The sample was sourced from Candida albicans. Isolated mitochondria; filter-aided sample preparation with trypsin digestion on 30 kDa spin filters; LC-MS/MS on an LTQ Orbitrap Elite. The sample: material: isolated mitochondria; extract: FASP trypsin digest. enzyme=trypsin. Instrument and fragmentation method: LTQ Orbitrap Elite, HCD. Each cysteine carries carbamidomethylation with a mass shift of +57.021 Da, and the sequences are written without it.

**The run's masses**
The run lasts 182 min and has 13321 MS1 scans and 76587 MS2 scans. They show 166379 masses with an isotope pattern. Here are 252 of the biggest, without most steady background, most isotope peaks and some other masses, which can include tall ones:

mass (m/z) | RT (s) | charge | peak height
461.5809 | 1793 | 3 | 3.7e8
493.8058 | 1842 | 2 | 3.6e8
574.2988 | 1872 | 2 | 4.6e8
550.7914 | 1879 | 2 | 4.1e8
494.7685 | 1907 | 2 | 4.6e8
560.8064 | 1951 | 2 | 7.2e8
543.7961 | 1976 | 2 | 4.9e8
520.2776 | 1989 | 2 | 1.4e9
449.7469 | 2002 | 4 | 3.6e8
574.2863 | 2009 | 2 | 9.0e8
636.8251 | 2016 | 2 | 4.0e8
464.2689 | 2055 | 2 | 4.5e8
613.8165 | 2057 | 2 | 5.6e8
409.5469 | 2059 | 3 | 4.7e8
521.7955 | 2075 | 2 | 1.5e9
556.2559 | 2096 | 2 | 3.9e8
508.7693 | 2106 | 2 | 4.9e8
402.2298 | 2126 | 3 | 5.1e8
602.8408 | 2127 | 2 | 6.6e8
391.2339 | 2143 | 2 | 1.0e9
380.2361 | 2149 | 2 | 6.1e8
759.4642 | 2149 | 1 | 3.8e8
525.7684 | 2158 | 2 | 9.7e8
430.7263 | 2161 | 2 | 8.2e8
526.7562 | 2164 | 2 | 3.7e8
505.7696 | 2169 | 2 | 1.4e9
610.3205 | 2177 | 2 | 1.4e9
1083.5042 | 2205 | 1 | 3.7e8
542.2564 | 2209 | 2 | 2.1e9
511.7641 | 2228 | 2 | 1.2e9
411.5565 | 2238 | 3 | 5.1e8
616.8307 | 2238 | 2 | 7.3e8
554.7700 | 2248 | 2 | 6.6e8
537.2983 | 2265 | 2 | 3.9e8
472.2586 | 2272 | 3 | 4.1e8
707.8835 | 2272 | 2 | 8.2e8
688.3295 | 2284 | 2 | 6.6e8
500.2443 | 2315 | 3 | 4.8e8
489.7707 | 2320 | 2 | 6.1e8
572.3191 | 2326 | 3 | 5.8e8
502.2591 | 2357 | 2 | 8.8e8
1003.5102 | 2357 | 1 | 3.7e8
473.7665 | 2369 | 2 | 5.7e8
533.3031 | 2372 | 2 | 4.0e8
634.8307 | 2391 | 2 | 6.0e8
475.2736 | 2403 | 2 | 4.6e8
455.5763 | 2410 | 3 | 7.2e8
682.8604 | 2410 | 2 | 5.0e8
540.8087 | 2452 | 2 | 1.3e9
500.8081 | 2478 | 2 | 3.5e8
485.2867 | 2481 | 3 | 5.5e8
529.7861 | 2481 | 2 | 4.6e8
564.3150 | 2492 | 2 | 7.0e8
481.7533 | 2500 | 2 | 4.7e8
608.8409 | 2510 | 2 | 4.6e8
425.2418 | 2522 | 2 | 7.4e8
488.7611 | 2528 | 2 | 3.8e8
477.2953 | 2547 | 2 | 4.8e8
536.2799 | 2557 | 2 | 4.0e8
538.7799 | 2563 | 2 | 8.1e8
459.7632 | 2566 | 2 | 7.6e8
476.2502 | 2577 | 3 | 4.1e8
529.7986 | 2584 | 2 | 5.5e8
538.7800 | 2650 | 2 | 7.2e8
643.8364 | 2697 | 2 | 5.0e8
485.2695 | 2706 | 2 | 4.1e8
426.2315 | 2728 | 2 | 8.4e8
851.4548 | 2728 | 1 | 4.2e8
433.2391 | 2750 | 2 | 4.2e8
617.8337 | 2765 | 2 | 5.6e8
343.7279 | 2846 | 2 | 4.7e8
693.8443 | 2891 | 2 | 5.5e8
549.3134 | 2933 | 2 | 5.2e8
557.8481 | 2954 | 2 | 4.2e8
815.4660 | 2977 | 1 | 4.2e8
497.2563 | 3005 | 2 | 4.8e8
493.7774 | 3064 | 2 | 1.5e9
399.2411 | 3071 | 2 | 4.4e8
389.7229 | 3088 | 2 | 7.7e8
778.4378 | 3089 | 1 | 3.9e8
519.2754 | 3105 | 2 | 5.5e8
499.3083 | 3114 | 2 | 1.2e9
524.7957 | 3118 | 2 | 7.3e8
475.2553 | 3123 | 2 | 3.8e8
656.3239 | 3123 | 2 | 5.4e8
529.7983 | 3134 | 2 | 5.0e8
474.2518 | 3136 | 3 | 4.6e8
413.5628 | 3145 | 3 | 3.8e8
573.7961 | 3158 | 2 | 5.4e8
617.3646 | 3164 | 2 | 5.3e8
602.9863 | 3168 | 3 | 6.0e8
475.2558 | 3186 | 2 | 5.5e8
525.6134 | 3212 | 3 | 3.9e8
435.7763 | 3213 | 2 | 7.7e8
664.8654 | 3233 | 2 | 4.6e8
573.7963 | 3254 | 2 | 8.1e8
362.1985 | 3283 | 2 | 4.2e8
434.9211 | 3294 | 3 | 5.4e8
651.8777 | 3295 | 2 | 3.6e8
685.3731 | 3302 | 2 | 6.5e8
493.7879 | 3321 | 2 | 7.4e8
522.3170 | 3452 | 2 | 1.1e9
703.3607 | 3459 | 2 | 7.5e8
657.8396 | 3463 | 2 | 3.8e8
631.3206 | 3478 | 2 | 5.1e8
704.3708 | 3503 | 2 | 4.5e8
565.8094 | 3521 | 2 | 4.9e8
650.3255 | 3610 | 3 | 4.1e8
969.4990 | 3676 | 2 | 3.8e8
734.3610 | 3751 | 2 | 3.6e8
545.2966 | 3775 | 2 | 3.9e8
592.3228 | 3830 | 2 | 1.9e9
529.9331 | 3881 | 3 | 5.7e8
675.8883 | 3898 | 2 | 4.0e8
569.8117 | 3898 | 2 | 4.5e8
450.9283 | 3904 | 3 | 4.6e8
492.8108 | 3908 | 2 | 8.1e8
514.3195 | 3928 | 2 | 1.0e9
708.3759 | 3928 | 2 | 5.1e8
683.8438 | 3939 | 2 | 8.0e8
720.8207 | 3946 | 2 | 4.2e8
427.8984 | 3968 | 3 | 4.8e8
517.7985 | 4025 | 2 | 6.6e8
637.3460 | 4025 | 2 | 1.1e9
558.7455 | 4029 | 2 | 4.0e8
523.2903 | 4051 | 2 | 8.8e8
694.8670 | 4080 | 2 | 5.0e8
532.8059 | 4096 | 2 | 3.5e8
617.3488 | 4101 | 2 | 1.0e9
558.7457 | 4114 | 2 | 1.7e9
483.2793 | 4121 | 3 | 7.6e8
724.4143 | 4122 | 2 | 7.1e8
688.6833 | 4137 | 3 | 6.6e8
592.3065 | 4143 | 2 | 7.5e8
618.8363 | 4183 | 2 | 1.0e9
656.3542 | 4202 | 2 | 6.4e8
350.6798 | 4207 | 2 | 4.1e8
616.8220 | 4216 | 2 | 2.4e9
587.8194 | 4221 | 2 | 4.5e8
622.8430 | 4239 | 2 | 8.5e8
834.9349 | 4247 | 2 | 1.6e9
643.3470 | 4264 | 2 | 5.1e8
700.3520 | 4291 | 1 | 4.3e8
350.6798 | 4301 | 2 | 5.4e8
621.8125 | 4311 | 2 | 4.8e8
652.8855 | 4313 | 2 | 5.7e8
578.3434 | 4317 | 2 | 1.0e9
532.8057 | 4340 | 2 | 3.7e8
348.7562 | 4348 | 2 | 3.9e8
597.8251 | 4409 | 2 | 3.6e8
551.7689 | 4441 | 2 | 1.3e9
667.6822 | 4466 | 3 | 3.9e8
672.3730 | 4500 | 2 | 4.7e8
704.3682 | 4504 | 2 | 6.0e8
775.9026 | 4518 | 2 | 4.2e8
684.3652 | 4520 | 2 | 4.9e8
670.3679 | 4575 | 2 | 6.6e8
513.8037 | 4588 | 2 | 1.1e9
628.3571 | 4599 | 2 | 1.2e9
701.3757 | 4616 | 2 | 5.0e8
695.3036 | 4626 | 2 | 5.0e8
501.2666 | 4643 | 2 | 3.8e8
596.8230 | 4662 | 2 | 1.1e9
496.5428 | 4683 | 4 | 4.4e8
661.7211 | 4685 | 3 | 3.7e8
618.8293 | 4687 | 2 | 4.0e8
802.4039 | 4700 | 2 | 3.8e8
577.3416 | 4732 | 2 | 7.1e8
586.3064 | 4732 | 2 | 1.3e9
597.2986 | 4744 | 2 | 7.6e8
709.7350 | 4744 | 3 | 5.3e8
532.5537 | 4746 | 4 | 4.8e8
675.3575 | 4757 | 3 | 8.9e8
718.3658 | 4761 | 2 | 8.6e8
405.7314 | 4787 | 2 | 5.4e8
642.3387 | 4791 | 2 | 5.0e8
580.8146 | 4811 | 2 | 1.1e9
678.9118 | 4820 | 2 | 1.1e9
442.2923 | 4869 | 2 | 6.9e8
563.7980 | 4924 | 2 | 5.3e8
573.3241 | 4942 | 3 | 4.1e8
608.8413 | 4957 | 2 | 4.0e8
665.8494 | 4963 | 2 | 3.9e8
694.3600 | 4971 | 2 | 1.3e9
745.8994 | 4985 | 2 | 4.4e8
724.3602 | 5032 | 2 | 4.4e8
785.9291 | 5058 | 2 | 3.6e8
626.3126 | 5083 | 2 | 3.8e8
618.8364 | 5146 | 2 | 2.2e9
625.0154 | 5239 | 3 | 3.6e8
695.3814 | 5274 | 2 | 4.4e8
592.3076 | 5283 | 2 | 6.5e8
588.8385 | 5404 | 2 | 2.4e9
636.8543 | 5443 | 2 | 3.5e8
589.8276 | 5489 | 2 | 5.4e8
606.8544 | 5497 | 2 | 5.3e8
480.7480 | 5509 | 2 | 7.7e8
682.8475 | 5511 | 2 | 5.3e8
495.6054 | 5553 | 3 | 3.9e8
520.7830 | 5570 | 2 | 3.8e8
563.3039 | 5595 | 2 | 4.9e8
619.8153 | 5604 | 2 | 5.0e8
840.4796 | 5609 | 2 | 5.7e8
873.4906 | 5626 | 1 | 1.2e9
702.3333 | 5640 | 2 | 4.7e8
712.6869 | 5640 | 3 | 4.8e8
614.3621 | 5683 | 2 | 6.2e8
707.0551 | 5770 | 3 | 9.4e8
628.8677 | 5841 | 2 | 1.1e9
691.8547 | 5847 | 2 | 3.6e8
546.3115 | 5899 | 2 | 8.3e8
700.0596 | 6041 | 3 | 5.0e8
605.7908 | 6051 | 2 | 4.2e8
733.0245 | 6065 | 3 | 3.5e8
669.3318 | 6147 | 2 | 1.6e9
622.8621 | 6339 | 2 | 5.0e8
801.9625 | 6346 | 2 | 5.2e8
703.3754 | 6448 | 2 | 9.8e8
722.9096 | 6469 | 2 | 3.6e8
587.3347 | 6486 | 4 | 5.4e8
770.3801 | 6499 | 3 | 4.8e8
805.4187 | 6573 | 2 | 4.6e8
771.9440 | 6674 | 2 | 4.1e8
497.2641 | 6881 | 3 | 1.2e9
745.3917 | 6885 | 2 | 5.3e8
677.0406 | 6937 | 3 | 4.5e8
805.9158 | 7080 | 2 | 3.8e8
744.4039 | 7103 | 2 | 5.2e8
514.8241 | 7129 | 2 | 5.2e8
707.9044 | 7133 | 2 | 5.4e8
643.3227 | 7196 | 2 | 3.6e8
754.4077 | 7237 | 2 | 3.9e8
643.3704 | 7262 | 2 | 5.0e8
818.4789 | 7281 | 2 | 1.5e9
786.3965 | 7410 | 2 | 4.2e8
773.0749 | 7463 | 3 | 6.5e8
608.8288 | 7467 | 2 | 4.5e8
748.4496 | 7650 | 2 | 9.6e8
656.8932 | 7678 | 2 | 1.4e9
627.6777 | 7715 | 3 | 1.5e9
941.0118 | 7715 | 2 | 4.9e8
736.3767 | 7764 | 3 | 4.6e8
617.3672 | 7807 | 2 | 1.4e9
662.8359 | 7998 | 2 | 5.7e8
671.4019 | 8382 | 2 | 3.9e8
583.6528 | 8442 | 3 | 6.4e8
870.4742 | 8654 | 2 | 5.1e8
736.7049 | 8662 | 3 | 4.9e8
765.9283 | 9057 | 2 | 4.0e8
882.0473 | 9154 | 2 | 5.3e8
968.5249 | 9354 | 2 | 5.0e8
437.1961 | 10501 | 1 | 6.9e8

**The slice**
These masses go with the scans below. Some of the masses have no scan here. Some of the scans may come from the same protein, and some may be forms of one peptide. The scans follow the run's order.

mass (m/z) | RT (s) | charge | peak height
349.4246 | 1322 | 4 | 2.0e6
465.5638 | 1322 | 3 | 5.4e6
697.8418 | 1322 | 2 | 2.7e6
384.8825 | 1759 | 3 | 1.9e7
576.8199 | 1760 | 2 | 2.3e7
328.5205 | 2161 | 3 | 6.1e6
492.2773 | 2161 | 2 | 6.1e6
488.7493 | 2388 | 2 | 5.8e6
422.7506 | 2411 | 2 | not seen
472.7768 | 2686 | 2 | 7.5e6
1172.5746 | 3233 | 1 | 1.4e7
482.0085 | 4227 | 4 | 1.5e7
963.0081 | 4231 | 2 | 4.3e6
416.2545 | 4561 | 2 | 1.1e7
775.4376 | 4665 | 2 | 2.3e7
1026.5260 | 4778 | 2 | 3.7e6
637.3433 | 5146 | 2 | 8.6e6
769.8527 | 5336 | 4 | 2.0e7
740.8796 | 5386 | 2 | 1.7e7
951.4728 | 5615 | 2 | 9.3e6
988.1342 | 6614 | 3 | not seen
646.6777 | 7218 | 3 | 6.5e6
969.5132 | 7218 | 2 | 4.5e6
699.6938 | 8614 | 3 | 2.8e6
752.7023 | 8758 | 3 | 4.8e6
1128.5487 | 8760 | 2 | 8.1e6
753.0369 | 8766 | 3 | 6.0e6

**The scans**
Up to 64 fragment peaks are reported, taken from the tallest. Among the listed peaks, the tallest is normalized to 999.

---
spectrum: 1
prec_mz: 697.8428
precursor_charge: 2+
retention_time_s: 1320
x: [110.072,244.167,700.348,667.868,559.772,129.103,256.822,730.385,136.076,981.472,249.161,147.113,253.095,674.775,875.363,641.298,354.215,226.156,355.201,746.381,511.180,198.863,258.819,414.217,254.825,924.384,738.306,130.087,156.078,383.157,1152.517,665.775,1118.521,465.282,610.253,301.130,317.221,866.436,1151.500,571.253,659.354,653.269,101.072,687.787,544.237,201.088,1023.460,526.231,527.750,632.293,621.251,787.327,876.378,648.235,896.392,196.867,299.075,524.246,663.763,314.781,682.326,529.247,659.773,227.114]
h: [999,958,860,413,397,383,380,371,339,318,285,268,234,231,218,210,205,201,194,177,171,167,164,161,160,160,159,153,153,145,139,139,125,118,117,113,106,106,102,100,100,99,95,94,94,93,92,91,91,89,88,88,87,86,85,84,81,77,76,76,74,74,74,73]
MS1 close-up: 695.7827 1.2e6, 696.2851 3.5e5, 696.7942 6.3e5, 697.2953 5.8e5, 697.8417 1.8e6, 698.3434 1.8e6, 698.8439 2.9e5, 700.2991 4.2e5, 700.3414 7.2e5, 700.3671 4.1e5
Assigned peaks: 147.113 [y1], 244.167 [y2], 866.436 [y7], 981.472 [y8], 1118.521 [y9], 559.772 [y9^2], 641.298 [y10^2], 414.217 [b3], 529.247 [b4], 787.327 [b6], 924.384 [b7], 1023.460 [b8], 1151.500 [b9], 129.103 [y1-H2O], 130.087 [y1-NH3], 226.156 [y2-H2O], 354.215 [y3-H2O], 355.201 [y3-NH3], 632.293 [y10-H2O^2], 249.161 [a2], 896.392 [a7], 253.095 [int. HD], 301.130 [int. YH], 511.180 [int. HDEE], 101.072 [imm Q], 110.072 [imm H], 136.076 [imm Y]
Assignment: IYHDEEHVQPK
Match probability: 99%
Source protein: Uncharacterized protein (CAALFM_C200940WA, Q5AD37)

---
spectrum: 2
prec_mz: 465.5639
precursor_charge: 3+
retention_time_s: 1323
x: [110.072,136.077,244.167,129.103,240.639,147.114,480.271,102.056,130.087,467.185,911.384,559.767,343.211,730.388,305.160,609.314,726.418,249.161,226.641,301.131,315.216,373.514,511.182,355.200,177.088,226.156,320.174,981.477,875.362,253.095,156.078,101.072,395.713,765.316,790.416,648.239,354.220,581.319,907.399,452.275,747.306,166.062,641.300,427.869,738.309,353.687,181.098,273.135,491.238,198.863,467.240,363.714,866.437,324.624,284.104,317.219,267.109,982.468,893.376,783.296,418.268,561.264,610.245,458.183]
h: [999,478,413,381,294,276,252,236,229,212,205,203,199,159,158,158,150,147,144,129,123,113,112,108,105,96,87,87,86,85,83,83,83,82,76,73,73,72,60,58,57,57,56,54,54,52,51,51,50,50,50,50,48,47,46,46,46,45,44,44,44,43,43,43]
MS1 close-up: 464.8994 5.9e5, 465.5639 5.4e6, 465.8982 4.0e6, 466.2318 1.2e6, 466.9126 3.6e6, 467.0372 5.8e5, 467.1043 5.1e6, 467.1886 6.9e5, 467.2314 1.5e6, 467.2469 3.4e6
Same neutral mass as scan 1, in a different charge state and at about the same time. The peaks in common include scan 1's y1, y2, y7, y8, y9^2 and y10^2.
Assigned peaks: 147.114 [y1], 244.167 [y2], 866.437 [y7], 981.477 [y8], 491.238 [y8^2], 559.767 [y9^2], 373.514 [y9^3], 641.300 [y10^2], 427.869 [y10^3], 129.103 [y1-H2O], 130.087 [y1-NH3], 226.156 [y2-H2O], 355.200 [y3-NH3], 249.161 [a2], 511.182 [int. HDEE], 101.072 [imm Q], 102.056 [imm E], 110.072 [imm H], 136.077 [imm Y]
Assignment: IYHDEEHVQPK
Match probability: 99%
Source protein: Uncharacterized protein (CAALFM_C200940WA, Q5AD37)

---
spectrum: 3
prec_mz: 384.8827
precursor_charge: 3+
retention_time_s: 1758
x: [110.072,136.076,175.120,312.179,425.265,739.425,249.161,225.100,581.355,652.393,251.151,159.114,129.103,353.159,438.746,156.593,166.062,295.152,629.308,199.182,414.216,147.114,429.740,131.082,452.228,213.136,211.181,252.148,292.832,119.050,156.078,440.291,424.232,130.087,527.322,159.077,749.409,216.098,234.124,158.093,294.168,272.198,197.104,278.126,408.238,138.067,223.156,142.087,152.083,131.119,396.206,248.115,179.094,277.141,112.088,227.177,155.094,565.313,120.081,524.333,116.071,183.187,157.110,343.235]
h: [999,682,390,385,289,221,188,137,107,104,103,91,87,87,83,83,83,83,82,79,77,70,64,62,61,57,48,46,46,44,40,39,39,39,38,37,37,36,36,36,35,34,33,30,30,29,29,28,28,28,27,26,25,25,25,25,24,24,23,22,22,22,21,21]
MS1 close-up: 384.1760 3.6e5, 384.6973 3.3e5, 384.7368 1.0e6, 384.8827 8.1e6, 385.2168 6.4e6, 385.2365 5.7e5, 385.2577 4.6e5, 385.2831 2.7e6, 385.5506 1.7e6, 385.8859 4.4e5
Assigned peaks: 175.120 [y1], 312.179 [y2], 156.593 [y2^2], 425.265 [y3], 213.136 [y3^2], 524.333 [y4], 581.355 [y5], 652.393 [y6], 739.425 [y7], 438.746 [y8^2], 292.832 [y8^3], 414.216 [b3], 629.308 [b6], 157.110 [y1-H2O], 158.093 [y1-NH3], 294.168 [y2-H2O], 295.152 [y2-NH3], 408.238 [y3-NH3], 429.740 [y8-H2O^2], 396.206 [b3-H2O], 249.161 [a2], 131.082 [int. SA-CO], 159.077 [int. SA], 197.104 [int. HS-CO], 216.098 [int. SAG], 223.156 [int. IH-CO], 225.100 [int. HS], 251.151 [int. IH], 353.159 [int. HSAG], 110.072 [imm H], 112.088 [imm R-NH3], 136.076 [imm Y]
Assignment: YIHSAGVIHR
Match probability: 99%
Source protein: Mitogen-activated protein kinase HOG1 (HOG1, Q92207)

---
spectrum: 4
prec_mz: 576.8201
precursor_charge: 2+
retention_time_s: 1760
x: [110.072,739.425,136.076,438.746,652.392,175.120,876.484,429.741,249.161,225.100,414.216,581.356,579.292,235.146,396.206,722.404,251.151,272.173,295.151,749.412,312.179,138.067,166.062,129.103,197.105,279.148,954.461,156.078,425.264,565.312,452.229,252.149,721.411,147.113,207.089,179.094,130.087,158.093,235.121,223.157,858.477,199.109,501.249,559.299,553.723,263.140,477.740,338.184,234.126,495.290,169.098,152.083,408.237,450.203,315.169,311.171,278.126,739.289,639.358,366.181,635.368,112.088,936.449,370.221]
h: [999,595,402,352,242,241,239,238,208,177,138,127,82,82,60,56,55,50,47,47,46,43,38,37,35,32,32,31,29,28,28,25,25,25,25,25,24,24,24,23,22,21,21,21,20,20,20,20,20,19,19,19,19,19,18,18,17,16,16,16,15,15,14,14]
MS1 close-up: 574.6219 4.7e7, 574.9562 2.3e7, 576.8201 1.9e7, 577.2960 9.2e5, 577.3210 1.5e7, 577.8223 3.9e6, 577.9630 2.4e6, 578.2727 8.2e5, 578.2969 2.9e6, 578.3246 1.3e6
The same neutral mass as scan 3, in a different charge state and at about the same time. Recurring here: that scan's b3, y1, y2, y3, y5, y6, y7 and y8^2.
Assigned peaks: 175.120 [y1], 312.179 [y2], 425.264 [y3], 581.356 [y5], 652.392 [y6], 739.425 [y7], 370.221 [y7^2], 876.484 [y8], 438.746 [y8^2], 495.290 [y9^2], 414.216 [b3], 501.249 [b4], 158.093 [y1-NH3], 295.151 [y2-NH3], 408.237 [y3-NH3], 635.368 [y6-NH3], 721.411 [y7-H2O], 722.404 [y7-NH3], 858.477 [y8-H2O], 429.741 [y8-H2O^2], 396.206 [b3-H2O], 249.161 [a2], 197.105 [int. HS-CO], 207.089 [int. HS-H2O], 223.157 [int. IH-CO], 225.100 [int. HS], 251.151 [int. IH], 315.169 [int. SAGV], 338.184 [int. IHS], 110.072 [imm H], 112.088 [imm R-NH3], 136.076 [imm Y]
Assignment: YIHSAGVIHR
Match probability: 99%
Source protein: Mitogen-activated protein kinase HOG1 (HOG1, Q92207)

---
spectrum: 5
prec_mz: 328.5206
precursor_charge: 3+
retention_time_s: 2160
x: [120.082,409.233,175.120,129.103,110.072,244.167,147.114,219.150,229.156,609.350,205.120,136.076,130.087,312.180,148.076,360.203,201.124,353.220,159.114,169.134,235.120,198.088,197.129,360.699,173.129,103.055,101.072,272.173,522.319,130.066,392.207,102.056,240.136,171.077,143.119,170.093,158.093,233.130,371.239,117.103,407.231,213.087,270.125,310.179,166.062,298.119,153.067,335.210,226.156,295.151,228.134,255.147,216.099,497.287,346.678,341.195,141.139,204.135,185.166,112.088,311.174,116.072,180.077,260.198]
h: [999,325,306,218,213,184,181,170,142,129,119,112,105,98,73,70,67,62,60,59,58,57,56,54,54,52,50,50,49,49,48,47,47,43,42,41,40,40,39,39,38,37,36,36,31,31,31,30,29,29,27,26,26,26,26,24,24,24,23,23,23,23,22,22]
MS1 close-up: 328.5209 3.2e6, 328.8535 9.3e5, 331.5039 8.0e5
Assigned peaks: 175.120 [y1], 312.180 [y2], 409.233 [y3], 205.120 [y3^2], 522.319 [y4], 609.350 [y5], 158.093 [y1-NH3], 295.151 [y2-NH3], 392.207 [y3-NH3], 360.203 [y6-H2O^2], 360.699 [y6-NH3^2], 219.150 [a2], 173.129 [int. SL-CO], 198.088 [int. QS-H2O], 201.124 [int. SL], 216.099 [int. QS], 228.134 [int. VQ], 235.120 [int. PH], 101.072 [imm Q], 110.072 [imm H], 112.088 [imm R-NH3], 120.082 [imm F]
Assignment: FVQSLPHR
Match probability: 99%
Source protein: Mitogen-activated protein kinase HOG1 (HOG1, Q92207)

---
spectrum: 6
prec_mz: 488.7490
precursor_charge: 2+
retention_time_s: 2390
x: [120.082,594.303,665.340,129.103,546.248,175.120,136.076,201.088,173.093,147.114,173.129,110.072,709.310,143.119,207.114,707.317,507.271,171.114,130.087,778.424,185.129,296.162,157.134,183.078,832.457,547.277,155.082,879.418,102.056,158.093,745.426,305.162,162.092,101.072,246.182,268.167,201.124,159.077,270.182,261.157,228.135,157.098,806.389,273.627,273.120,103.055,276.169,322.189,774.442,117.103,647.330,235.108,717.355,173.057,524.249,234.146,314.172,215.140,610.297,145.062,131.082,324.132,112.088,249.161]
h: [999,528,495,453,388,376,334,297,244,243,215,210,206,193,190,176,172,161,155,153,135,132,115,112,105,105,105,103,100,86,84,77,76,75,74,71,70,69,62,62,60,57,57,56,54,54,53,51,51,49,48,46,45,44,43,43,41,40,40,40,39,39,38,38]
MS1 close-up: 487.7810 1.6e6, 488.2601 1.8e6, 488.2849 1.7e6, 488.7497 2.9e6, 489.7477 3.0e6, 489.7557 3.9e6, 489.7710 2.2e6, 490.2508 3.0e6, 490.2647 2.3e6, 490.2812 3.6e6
Assigned peaks: 175.120 [y1], 707.317 [y6], 806.389 [y7], 171.114 [b2], 270.182 [b3], 158.093 [y1-NH3], 273.120 [y2-NH3], 143.119 [a2], 112.088 [imm R-NH3]
Assignment: GLVCSAVDR
Match probability: 65%
Other possibilities: something else (35%)
Source protein: Mitogen-activated protein kinase HOG1 (HOG1, Q92207), if the peptide is right

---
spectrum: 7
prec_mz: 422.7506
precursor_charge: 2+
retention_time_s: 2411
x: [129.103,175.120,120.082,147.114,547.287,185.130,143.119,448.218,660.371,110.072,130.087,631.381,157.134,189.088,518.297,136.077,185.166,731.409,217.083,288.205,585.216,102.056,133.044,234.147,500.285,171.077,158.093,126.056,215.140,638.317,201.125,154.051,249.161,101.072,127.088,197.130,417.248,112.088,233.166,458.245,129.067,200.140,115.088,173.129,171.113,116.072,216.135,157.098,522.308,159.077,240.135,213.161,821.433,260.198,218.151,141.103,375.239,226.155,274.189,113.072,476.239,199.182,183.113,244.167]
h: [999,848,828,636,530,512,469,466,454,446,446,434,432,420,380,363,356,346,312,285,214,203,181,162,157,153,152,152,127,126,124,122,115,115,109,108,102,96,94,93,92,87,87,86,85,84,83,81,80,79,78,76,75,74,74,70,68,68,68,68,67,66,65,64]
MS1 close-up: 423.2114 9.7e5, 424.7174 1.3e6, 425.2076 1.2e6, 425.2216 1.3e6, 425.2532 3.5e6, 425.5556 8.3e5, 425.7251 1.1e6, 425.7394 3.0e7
Assigned peaks: 175.120 [y1], 448.218 [y4], 547.287 [y5], 660.371 [y6], 731.409 [y7], 185.130 [b2], 158.093 [y1-NH3], 157.134 [a2], 112.088 [imm R-NH3]
Assignment: IAIVSADR
Match probability: 99%
Source protein: Translation initiation factor RLI1 (RLI1, Q5AI20)

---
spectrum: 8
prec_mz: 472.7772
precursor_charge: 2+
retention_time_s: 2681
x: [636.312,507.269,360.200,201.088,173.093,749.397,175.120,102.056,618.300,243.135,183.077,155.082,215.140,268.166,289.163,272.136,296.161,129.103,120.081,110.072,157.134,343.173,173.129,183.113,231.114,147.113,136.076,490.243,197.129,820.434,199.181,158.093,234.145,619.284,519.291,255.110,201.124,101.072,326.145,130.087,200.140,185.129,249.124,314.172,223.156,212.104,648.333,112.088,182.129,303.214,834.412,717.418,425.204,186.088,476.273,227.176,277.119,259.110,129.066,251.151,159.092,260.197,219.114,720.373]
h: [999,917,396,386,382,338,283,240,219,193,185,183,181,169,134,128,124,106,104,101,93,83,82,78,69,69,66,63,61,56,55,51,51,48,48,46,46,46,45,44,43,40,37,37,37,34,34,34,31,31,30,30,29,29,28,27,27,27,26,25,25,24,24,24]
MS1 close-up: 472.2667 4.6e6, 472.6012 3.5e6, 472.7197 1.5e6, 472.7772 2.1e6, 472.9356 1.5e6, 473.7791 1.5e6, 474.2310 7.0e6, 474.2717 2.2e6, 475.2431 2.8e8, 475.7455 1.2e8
Assigned peaks: 147.113 [y1], 234.145 [y2], 476.273 [y4], 717.418 [y7], 129.103 [y1-H2O], 130.087 [y1-NH3], 101.072 [a1], 200.140 [a2], 102.056 [imm E]
Assignment: QVGAILESK
Match probability: 70%
Other possibilities: something else (30%)
Source protein: Translation initiation factor RLI1 (RLI1, Q5AI20), if the peptide is right

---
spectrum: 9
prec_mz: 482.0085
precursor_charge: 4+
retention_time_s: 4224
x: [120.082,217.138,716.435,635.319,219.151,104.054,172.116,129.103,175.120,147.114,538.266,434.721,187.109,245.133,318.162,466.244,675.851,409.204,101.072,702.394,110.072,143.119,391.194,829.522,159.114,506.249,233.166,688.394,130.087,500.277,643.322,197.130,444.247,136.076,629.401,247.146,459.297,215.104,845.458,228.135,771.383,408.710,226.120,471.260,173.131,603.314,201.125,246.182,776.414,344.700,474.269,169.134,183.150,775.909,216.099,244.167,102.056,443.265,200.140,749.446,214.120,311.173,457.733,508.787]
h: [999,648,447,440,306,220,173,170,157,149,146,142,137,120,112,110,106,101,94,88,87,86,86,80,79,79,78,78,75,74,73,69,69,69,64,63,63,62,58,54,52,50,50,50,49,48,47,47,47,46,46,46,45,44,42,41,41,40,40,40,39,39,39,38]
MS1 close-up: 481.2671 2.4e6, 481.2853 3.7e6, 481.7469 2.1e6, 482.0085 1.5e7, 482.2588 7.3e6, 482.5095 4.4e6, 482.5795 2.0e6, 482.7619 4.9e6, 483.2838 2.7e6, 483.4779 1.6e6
Assigned peaks: 175.120 [y1], 391.194 [y3], 538.266 [y4], 635.319 [y5], 318.162 [y5^2], 845.458 [y7], 675.851 [y11^2], 775.909 [y13^2], 247.146 [b2], 474.269 [b8-H2O^2], 219.151 [a2], 506.249 [int. PHRD], 101.072 [imm Q], 102.056 [imm E], 110.072 [imm H], 120.082 [imm F], 776.414 [y13^2 13C]
Assignment: FVQSLPHRDPIPFSER
Match probability: 99%
Source protein: Mitogen-activated protein kinase HOG1 (HOG1, Q92207)

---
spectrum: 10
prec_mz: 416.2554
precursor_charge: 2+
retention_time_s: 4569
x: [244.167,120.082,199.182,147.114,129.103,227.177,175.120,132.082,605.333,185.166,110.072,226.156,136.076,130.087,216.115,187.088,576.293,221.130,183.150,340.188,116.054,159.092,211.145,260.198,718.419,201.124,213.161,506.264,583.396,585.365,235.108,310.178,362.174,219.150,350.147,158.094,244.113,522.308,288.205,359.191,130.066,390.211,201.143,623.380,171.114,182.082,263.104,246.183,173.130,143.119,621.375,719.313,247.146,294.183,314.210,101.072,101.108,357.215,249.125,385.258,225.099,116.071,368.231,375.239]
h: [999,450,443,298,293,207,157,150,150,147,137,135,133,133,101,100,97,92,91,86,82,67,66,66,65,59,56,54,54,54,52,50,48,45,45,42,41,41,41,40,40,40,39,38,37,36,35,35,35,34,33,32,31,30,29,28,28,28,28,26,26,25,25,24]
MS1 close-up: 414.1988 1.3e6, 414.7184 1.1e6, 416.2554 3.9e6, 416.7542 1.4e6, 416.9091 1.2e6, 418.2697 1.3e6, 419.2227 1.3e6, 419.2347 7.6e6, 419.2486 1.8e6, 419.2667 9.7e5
Assigned peaks: 147.114 [y1], 244.167 [y2], 359.191 [y3], 506.264 [y4], 605.333 [y5], 718.419 [y6], 227.177 [b2], 129.103 [y1-H2O], 130.087 [y1-NH3], 226.156 [y2-H2O], 199.182 [a2], 185.166 [int. LV-CO], 213.161 [int. LV], 219.150 [int. VF-CO], 235.108 [int. FD-CO], 247.146 [int. VF], 263.104 [int. FD], 362.174 [int. VFD], 101.108 [imm K], 120.082 [imm F]
Assignment: LLVFDPK
Match probability: 99%
Source protein: Mitogen-activated protein kinase HOG1 (HOG1, Q92207)

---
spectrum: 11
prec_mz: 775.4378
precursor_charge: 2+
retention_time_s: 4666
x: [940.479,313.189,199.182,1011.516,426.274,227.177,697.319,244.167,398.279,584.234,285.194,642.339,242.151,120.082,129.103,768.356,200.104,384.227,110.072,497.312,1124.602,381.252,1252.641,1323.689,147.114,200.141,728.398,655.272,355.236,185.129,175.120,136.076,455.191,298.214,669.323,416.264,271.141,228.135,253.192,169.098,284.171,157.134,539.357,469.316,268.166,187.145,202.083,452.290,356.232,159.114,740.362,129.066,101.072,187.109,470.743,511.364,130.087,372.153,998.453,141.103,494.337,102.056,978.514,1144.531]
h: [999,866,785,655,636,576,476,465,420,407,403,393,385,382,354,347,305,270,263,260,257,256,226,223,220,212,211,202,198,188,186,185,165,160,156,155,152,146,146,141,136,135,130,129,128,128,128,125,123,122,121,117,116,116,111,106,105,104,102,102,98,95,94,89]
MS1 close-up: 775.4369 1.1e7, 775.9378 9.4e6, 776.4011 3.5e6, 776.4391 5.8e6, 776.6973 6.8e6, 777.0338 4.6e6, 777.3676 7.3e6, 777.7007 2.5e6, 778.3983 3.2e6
Assigned peaks: 147.114 [y1], 244.167 [y2], 728.398 [y7], 940.479 [y9], 470.743 [y9^2], 1011.516 [y10], 1124.602 [y11], 1323.689 [y14], 227.177 [b2], 298.214 [b3], 355.236 [b4], 426.274 [b5], 539.357 [b6], 129.103 [y1-H2O], 130.087 [y1-NH3], 199.182 [a2], 398.279 [a5], 511.364 [a6], 200.104 [int. AGA], 242.151 [int. LAG], 313.189 [int. LAGA], 372.153 [int. GGQE], 455.191 [int. PDGGQ], 584.234 [int. PDGGQE], 101.072 [imm Q], 102.056 [imm E]
Assignment: LLAGAIAPDGGQEIPK
Match probability: 99%
Source protein: Translation initiation factor RLI1 (RLI1, Q5AI20)

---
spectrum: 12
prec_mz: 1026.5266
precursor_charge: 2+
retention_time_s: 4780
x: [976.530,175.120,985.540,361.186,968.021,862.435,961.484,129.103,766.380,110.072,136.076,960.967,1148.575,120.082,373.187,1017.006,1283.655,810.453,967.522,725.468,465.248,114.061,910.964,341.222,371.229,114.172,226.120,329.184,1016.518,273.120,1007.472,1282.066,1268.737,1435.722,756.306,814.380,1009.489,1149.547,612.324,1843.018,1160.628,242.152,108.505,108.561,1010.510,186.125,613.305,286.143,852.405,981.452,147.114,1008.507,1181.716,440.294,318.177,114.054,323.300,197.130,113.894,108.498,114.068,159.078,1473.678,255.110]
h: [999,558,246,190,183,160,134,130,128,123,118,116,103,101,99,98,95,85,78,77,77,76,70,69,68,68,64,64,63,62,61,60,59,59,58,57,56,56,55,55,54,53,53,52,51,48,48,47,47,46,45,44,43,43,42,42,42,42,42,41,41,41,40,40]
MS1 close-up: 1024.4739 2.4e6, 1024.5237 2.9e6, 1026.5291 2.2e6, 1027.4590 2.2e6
Assigned peaks: no assignments
Assignment: no peptide assigned

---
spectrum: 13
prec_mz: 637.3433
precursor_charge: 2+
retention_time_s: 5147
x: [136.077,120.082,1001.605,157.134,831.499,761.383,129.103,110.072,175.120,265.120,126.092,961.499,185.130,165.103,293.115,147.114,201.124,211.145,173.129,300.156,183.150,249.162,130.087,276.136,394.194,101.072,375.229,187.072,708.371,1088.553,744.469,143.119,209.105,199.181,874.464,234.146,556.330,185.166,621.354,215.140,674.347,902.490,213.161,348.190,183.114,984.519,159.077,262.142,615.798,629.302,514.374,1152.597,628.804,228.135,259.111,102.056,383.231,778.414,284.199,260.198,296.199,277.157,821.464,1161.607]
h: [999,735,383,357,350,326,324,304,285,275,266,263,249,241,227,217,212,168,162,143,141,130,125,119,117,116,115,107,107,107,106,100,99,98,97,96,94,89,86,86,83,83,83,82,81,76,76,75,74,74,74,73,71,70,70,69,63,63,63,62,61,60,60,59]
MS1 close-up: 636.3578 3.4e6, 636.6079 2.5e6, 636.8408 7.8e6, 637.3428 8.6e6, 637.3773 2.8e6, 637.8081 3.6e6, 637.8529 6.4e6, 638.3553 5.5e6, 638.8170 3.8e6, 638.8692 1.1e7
Assigned peaks: 147.114 [y1], 262.142 [y2], 375.229 [y3], 902.490 [y8], 1088.553 [y10], 185.130 [b2], 300.156 [b3], 129.103 [y1-H2O], 130.087 [y1-NH3], 157.134 [a2]
Assignment: LADAADDLILDK selected as M+1
Match probability: 90%
Source protein: Translation initiation factor RLI1 (RLI1, Q5AI20)

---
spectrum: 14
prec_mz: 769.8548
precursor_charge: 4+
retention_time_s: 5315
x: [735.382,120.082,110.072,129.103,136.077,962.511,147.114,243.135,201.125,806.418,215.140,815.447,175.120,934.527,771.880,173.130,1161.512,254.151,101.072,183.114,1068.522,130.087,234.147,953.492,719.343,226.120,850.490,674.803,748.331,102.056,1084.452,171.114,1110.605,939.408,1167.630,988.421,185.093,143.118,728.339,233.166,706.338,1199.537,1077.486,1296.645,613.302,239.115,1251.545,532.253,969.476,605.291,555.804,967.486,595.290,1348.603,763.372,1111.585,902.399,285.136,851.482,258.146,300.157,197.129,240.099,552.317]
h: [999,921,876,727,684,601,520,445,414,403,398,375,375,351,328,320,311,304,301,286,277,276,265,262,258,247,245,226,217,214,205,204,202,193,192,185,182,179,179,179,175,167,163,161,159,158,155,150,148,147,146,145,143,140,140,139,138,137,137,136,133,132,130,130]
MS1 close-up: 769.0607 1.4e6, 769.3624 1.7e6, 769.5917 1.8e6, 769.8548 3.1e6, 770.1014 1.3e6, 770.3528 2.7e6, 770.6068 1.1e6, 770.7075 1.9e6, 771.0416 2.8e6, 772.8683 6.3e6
Assigned peaks: 147.114 [y1], 234.147 [y2], 719.343 [y6], 1161.512 [y10], 1084.452 [y18^2], 902.399 [y23^3], 201.125 [b2], 129.103 [y1-H2O], 130.087 [y1-NH3], 1251.545 [y21-NH3^2], 183.114 [b2-H2O], 254.151 [b3-H2O], 173.130 [a2], 258.146 [int. SAV], 300.157 [int. AVE], 102.056 [imm E], 110.072 [imm H], 136.077 [imm Y]
Assignment: ISAVEGLTHPYMEAYHDPTDEPVCESK selected as M+1
Match probability: 90%
Source protein: Mitogen-activated protein kinase HOG1 (HOG1, Q92207)

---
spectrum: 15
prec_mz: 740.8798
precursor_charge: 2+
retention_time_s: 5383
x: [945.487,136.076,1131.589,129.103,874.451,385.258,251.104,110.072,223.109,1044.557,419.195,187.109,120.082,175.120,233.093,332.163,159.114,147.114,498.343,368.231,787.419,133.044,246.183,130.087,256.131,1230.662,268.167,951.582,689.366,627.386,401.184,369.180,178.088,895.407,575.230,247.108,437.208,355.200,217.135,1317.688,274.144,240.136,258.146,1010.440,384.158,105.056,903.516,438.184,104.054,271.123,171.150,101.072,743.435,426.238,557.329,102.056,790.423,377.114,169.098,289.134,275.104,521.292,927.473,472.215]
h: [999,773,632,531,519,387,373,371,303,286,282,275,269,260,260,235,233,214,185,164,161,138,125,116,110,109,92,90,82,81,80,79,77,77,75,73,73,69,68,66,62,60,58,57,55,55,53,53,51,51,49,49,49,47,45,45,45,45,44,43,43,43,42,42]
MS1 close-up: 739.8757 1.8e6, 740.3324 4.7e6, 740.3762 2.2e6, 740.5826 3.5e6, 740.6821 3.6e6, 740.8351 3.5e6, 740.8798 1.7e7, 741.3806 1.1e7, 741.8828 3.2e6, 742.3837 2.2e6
Assigned peaks: 175.120 [y1], 385.258 [y3], 498.343 [y4], 627.386 [y5], 787.419 [y6], 874.451 [y7], 945.487 [y8], 1044.557 [y9], 1131.589 [y10], 1230.662 [y11], 1317.688 [y12], 251.104 [b2], 437.208 [b4], 368.231 [y3-NH3], 927.473 [y8-H2O], 233.093 [b2-H2O], 332.163 [b3-H2O], 419.195 [b4-H2O], 223.109 [a2], 159.114 [int. SV-CO], 169.098 [int. SV-H2O], 187.109 [int. SV], 240.136 [int. SVA-H2O], 256.131 [int. SVS-H2O], 258.146 [int. SVA], 274.144 [int. SVS], 377.114 [int. SCE], 102.056 [imm E], 133.044 [imm C(cam)], 136.076 [imm Y]
Assignment: YSVSVASCELPLR
Match probability: 99%
Source protein: Bax inhibitor 1 (YBH3, A0A1D8PT90)

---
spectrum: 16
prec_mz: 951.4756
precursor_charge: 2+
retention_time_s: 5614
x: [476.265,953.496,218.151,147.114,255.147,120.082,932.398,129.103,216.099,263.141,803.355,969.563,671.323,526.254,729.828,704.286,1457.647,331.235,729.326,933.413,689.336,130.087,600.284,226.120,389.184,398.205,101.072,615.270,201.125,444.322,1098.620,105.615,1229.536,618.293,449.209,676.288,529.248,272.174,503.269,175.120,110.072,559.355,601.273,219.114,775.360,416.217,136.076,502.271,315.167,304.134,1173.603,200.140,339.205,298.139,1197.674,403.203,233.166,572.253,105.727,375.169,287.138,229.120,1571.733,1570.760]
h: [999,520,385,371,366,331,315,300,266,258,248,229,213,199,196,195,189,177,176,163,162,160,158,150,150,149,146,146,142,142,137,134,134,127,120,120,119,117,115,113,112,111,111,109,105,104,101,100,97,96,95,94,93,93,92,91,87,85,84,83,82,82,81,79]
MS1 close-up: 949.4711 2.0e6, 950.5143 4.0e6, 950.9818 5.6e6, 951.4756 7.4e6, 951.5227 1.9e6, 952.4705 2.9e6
Assigned peaks: 147.114 [y1], 218.151 [y2], 331.235 [y3], 444.322 [y4], 969.563 [y9], 1098.620 [y10], 1197.674 [y11], 219.114 [b2], 704.286 [b6], 803.355 [b7], 932.398 [b8], 1229.536 [b11], 615.270 [b11^2], 1457.647 [b13], 729.326 [b13^2], 129.103 [y1-H2O], 130.087 [y1-NH3], 200.140 [y2-H2O], 201.125 [y2-NH3], 676.288 [a6], 775.360 [a7], 298.139 [int. PEA], 526.254 [int. PEAID], 110.072 [imm H], 120.082 [imm F], 729.828 [b13^2 13C]
Assignment: FASCTHVEPEAIDLLAK selected as M+1
Match probability: 90%
Source protein: Mitogen-activated protein kinase HOG1 (HOG1, Q92207)

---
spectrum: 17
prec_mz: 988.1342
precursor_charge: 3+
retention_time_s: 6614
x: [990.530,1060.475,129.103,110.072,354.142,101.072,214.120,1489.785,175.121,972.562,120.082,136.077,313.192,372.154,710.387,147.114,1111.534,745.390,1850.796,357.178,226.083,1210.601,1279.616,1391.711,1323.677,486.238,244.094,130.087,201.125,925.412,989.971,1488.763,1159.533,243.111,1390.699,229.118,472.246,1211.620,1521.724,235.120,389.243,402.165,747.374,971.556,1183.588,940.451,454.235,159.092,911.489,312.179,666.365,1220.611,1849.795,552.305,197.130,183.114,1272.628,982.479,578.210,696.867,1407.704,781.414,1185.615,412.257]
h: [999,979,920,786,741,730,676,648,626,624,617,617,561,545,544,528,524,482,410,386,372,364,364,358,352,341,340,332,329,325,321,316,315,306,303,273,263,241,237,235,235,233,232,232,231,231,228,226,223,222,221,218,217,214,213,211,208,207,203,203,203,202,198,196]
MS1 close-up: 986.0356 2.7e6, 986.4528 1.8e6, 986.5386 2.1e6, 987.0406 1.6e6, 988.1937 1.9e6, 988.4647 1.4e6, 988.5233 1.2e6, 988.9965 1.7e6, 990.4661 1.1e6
Assigned peaks: 175.121 [y1], 312.179 [y2], 1060.475 [y10], 1159.533 [y11], 1272.628 [y12], 1849.795 [y17], 925.412 [y17^2], 244.094 [b2], 372.154 [b3], 226.083 [b2-H2O], 354.142 [b3-H2O], 1279.616 [b12-NH3], 402.165 [int. TAND], 578.210 [int. PSYDD], 101.072 [imm Q], 110.072 [imm H], 136.077 [imm Y], 1850.796 [y17 13C]
Assignment: ENQILTANDLPSYDDIVGSSEGTTEHR selected as M+1
Match probability: 85%
Other possibilities: something else (15%)
Source protein: Uncharacterized protein (CAALFM_C200940WA, Q5AD37)

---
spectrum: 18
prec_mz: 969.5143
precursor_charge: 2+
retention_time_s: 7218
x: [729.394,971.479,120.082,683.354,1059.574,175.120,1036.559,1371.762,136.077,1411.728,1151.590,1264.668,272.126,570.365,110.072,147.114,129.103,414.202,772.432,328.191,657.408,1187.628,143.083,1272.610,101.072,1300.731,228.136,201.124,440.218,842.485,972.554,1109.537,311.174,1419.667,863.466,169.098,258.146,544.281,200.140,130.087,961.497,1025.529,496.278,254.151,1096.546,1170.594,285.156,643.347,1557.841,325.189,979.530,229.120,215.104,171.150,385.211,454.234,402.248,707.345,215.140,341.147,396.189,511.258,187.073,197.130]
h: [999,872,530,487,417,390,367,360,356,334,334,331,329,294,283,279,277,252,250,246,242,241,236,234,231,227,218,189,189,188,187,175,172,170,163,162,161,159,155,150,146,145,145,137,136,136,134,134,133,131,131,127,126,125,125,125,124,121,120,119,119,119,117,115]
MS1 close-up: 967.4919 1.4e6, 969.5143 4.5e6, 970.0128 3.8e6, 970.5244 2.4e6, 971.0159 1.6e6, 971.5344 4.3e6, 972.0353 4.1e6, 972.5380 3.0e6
Assigned peaks: 175.120 [y1], 402.248 [y3], 729.394 [y6], 842.485 [y7], 979.530 [y8], 1036.559 [y9], 1151.590 [y10], 1264.668 [y11], 1411.728 [y12], 187.073 [b2], 414.202 [b4], 1096.546 [b10], 396.189 [b4-H2O], 285.156 [int. GIN], 110.072 [imm H], 120.082 [imm F]
Assignment: EGINIFLDGHIPTENLR
Match probability: 99%
Source protein: Translation initiation factor RLI1 (RLI1, Q5AI20)

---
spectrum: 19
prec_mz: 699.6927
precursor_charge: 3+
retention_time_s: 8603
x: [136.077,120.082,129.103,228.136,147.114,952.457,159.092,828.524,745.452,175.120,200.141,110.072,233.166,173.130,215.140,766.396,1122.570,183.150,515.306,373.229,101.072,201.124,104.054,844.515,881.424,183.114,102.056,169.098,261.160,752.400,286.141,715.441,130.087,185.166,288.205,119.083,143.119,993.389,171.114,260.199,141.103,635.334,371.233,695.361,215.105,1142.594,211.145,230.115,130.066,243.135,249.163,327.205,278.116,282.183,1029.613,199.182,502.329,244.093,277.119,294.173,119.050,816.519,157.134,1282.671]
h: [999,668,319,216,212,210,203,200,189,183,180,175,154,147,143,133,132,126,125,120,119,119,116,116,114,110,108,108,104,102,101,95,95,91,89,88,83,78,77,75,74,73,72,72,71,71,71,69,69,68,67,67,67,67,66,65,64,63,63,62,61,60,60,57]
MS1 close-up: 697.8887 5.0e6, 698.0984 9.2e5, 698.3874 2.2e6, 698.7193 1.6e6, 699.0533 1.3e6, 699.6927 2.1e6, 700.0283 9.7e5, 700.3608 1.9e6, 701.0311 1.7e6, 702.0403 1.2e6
Assigned peaks: 147.114 [y1], 260.199 [y2], 502.329 [y4], 715.441 [y6], 828.524 [y7], 244.093 [b2], 993.389 [b8], 129.103 [y1-H2O], 130.087 [y1-NH3], 371.233 [y3-H2O], 327.205 [int. LNV], 102.056 [imm E], 136.077 [imm Y]
Assignment: NEKNDDYNYILNVLELK
Match probability: 90%
Source protein: Translation initiation factor RLI1 (RLI1, Q5AI20)

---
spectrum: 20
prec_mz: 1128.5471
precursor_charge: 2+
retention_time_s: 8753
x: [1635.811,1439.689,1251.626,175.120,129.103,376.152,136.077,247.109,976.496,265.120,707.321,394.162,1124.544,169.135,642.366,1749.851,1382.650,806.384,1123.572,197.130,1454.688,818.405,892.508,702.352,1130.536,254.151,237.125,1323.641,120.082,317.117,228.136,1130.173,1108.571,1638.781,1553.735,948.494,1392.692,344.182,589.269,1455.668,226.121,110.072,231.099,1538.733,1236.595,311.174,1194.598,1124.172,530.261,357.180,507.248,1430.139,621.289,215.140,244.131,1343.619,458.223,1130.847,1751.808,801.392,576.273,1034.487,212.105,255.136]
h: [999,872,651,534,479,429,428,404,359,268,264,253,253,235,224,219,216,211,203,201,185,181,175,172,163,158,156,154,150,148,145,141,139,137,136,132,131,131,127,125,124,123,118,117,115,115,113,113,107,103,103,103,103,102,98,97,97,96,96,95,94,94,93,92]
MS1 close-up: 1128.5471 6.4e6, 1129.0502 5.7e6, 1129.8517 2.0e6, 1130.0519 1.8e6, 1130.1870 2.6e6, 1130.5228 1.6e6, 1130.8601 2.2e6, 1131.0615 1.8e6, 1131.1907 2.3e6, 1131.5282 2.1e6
Assigned peaks: 175.120 [y1], 707.321 [y6], 806.384 [y7], 976.496 [y9], 1123.572 [y10], 1194.598 [y11], 1251.626 [y12], 1382.650 [y13], 1439.689 [y14], 1538.733 [y15], 1635.811 [y16], 818.405 [y16^2], 1749.851 [y17], 265.120 [b2], 394.162 [b3], 507.248 [b4], 621.289 [b5], 530.261 [y5-NH3], 247.109 [b2-H2O], 376.152 [b3-H2O], 237.125 [a2], 169.135 [int. PV-CO], 197.130 [int. PV], 212.105 [int. NP], 228.136 [int. LN], 231.099 [int. TE], 254.151 [int. PVG], 311.174 [int. NPV], 344.182 [int. TEL], 357.180 [int. ELN], 120.082 [imm F], 136.077 [imm Y]
Assignment: YTELNPVGMGAFGLVCSAVDR
Match probability: 99%
Source protein: Mitogen-activated protein kinase HOG1 (HOG1, Q92207)

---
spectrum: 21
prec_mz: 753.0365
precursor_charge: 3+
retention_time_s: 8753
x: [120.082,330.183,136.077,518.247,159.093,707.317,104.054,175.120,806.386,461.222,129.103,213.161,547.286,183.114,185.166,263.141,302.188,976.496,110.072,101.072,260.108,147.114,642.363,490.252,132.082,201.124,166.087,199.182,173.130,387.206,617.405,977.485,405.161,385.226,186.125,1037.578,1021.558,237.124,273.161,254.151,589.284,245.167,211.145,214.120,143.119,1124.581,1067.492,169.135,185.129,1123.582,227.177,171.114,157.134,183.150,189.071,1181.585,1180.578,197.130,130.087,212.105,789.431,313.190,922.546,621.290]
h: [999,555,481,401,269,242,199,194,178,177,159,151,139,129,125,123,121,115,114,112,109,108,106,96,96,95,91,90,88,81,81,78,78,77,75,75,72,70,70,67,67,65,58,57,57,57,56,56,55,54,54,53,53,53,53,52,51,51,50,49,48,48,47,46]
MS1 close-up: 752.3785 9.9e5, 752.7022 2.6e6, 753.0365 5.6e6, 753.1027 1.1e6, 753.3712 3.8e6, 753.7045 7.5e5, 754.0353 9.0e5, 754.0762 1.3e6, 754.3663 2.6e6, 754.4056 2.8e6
Assigned peaks: 175.120 [y1], 547.286 [y5], 707.317 [y6], 806.386 [y7], 976.496 [y9], 621.290 [b5], 589.284 [y11-NH3^2], 237.124 [a2], 254.151 [int. PVG], 260.108 [int. MGA], 104.054 [imm M], 120.082 [imm F], 136.077 [imm Y]
Assignment: YTELNPVGMGAFGLVCSAVDR selected as M+1
Match probability: 90%
Source protein: Mitogen-activated protein kinase HOG1 (HOG1, Q92207)

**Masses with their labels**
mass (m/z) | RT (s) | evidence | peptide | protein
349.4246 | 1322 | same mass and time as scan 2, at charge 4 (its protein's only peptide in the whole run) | IYHDEEHVQPK | Uncharacterized protein (Q5AD37) (rests on one peptide)
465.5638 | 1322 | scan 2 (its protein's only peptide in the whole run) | IYHDEEHVQPK | Uncharacterized protein (Q5AD37) (rests on one peptide)
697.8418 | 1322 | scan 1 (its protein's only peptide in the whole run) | IYHDEEHVQPK | Uncharacterized protein (Q5AD37) (rests on one peptide)
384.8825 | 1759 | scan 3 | YIHSAGVIHR | HOG1
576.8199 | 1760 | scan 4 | YIHSAGVIHR | HOG1
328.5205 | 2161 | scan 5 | FVQSLPHR | HOG1
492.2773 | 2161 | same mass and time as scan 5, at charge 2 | FVQSLPHR | HOG1
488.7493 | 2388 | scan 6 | GLVCSAVDR (uncertain) | HOG1, if the peptide is right
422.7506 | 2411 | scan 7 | IAIVSADR | RLI1
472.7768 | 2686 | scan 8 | QVGAILESK (uncertain) | RLI1, if the peptide is right
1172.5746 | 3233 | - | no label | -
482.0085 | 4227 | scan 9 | FVQSLPHRDPIPFSER | HOG1
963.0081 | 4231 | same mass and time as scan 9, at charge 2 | FVQSLPHRDPIPFSER | HOG1
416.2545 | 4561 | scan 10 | LLVFDPK | HOG1
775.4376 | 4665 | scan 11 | LLAGAIAPDGGQEIPK | RLI1
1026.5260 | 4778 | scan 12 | no label | -
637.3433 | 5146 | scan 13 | LADAADDLILDK selected as M+1 | RLI1
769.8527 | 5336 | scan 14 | ISAVEGLTHPYMEAYHDPTDEPVCESK selected as M+1 | HOG1
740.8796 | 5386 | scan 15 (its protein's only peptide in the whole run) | YSVSVASCELPLR | YBH3 (rests on one peptide)
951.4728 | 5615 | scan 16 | FASCTHVEPEAIDLLAK selected as M+1 | HOG1
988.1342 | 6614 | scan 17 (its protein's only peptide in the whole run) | ENQILTANDLPSYDDIVGSSEGTTEHR selected as M+1 | Uncharacterized protein (Q5AD37) (rests on one peptide)
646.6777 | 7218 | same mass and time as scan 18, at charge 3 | EGINIFLDGHIPTENLR | RLI1
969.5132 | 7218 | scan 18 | EGINIFLDGHIPTENLR | RLI1
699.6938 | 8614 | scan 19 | NEKNDDYNYILNVLELK | RLI1
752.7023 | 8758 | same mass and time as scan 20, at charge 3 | YTELNPVGMGAFGLVCSAVDR | HOG1
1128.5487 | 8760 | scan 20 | YTELNPVGMGAFGLVCSAVDR | HOG1
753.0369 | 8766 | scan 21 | YTELNPVGMGAFGLVCSAVDR selected as M+1 | HOG1

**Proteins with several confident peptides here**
- Scans 1, 2 and 17: 2 peptides of Uncharacterized protein (CAALFM_C200940WA, Q5AD37). These scans cover residues 109-146 of its 157 residues.
- Scans 3, 4, 5, 9, 10, 14, 16, 20 and 21: 7 peptides of Mitogen-activated protein kinase HOG1 (HOG1, Q92207). These scans cover residues 23-43, 134-143, 252-291 and 294-320 of its 377 residues. Scan 6 may belong here too.
- Scans 7, 11, 13, 18 and 19: 5 peptides of Translation initiation factor RLI1 (RLI1, Q5AI20). These scans cover residues 23-30, 211-227, 327-343, 353-364 and 411-426 of its 622 residues. Scan 8 may belong here too.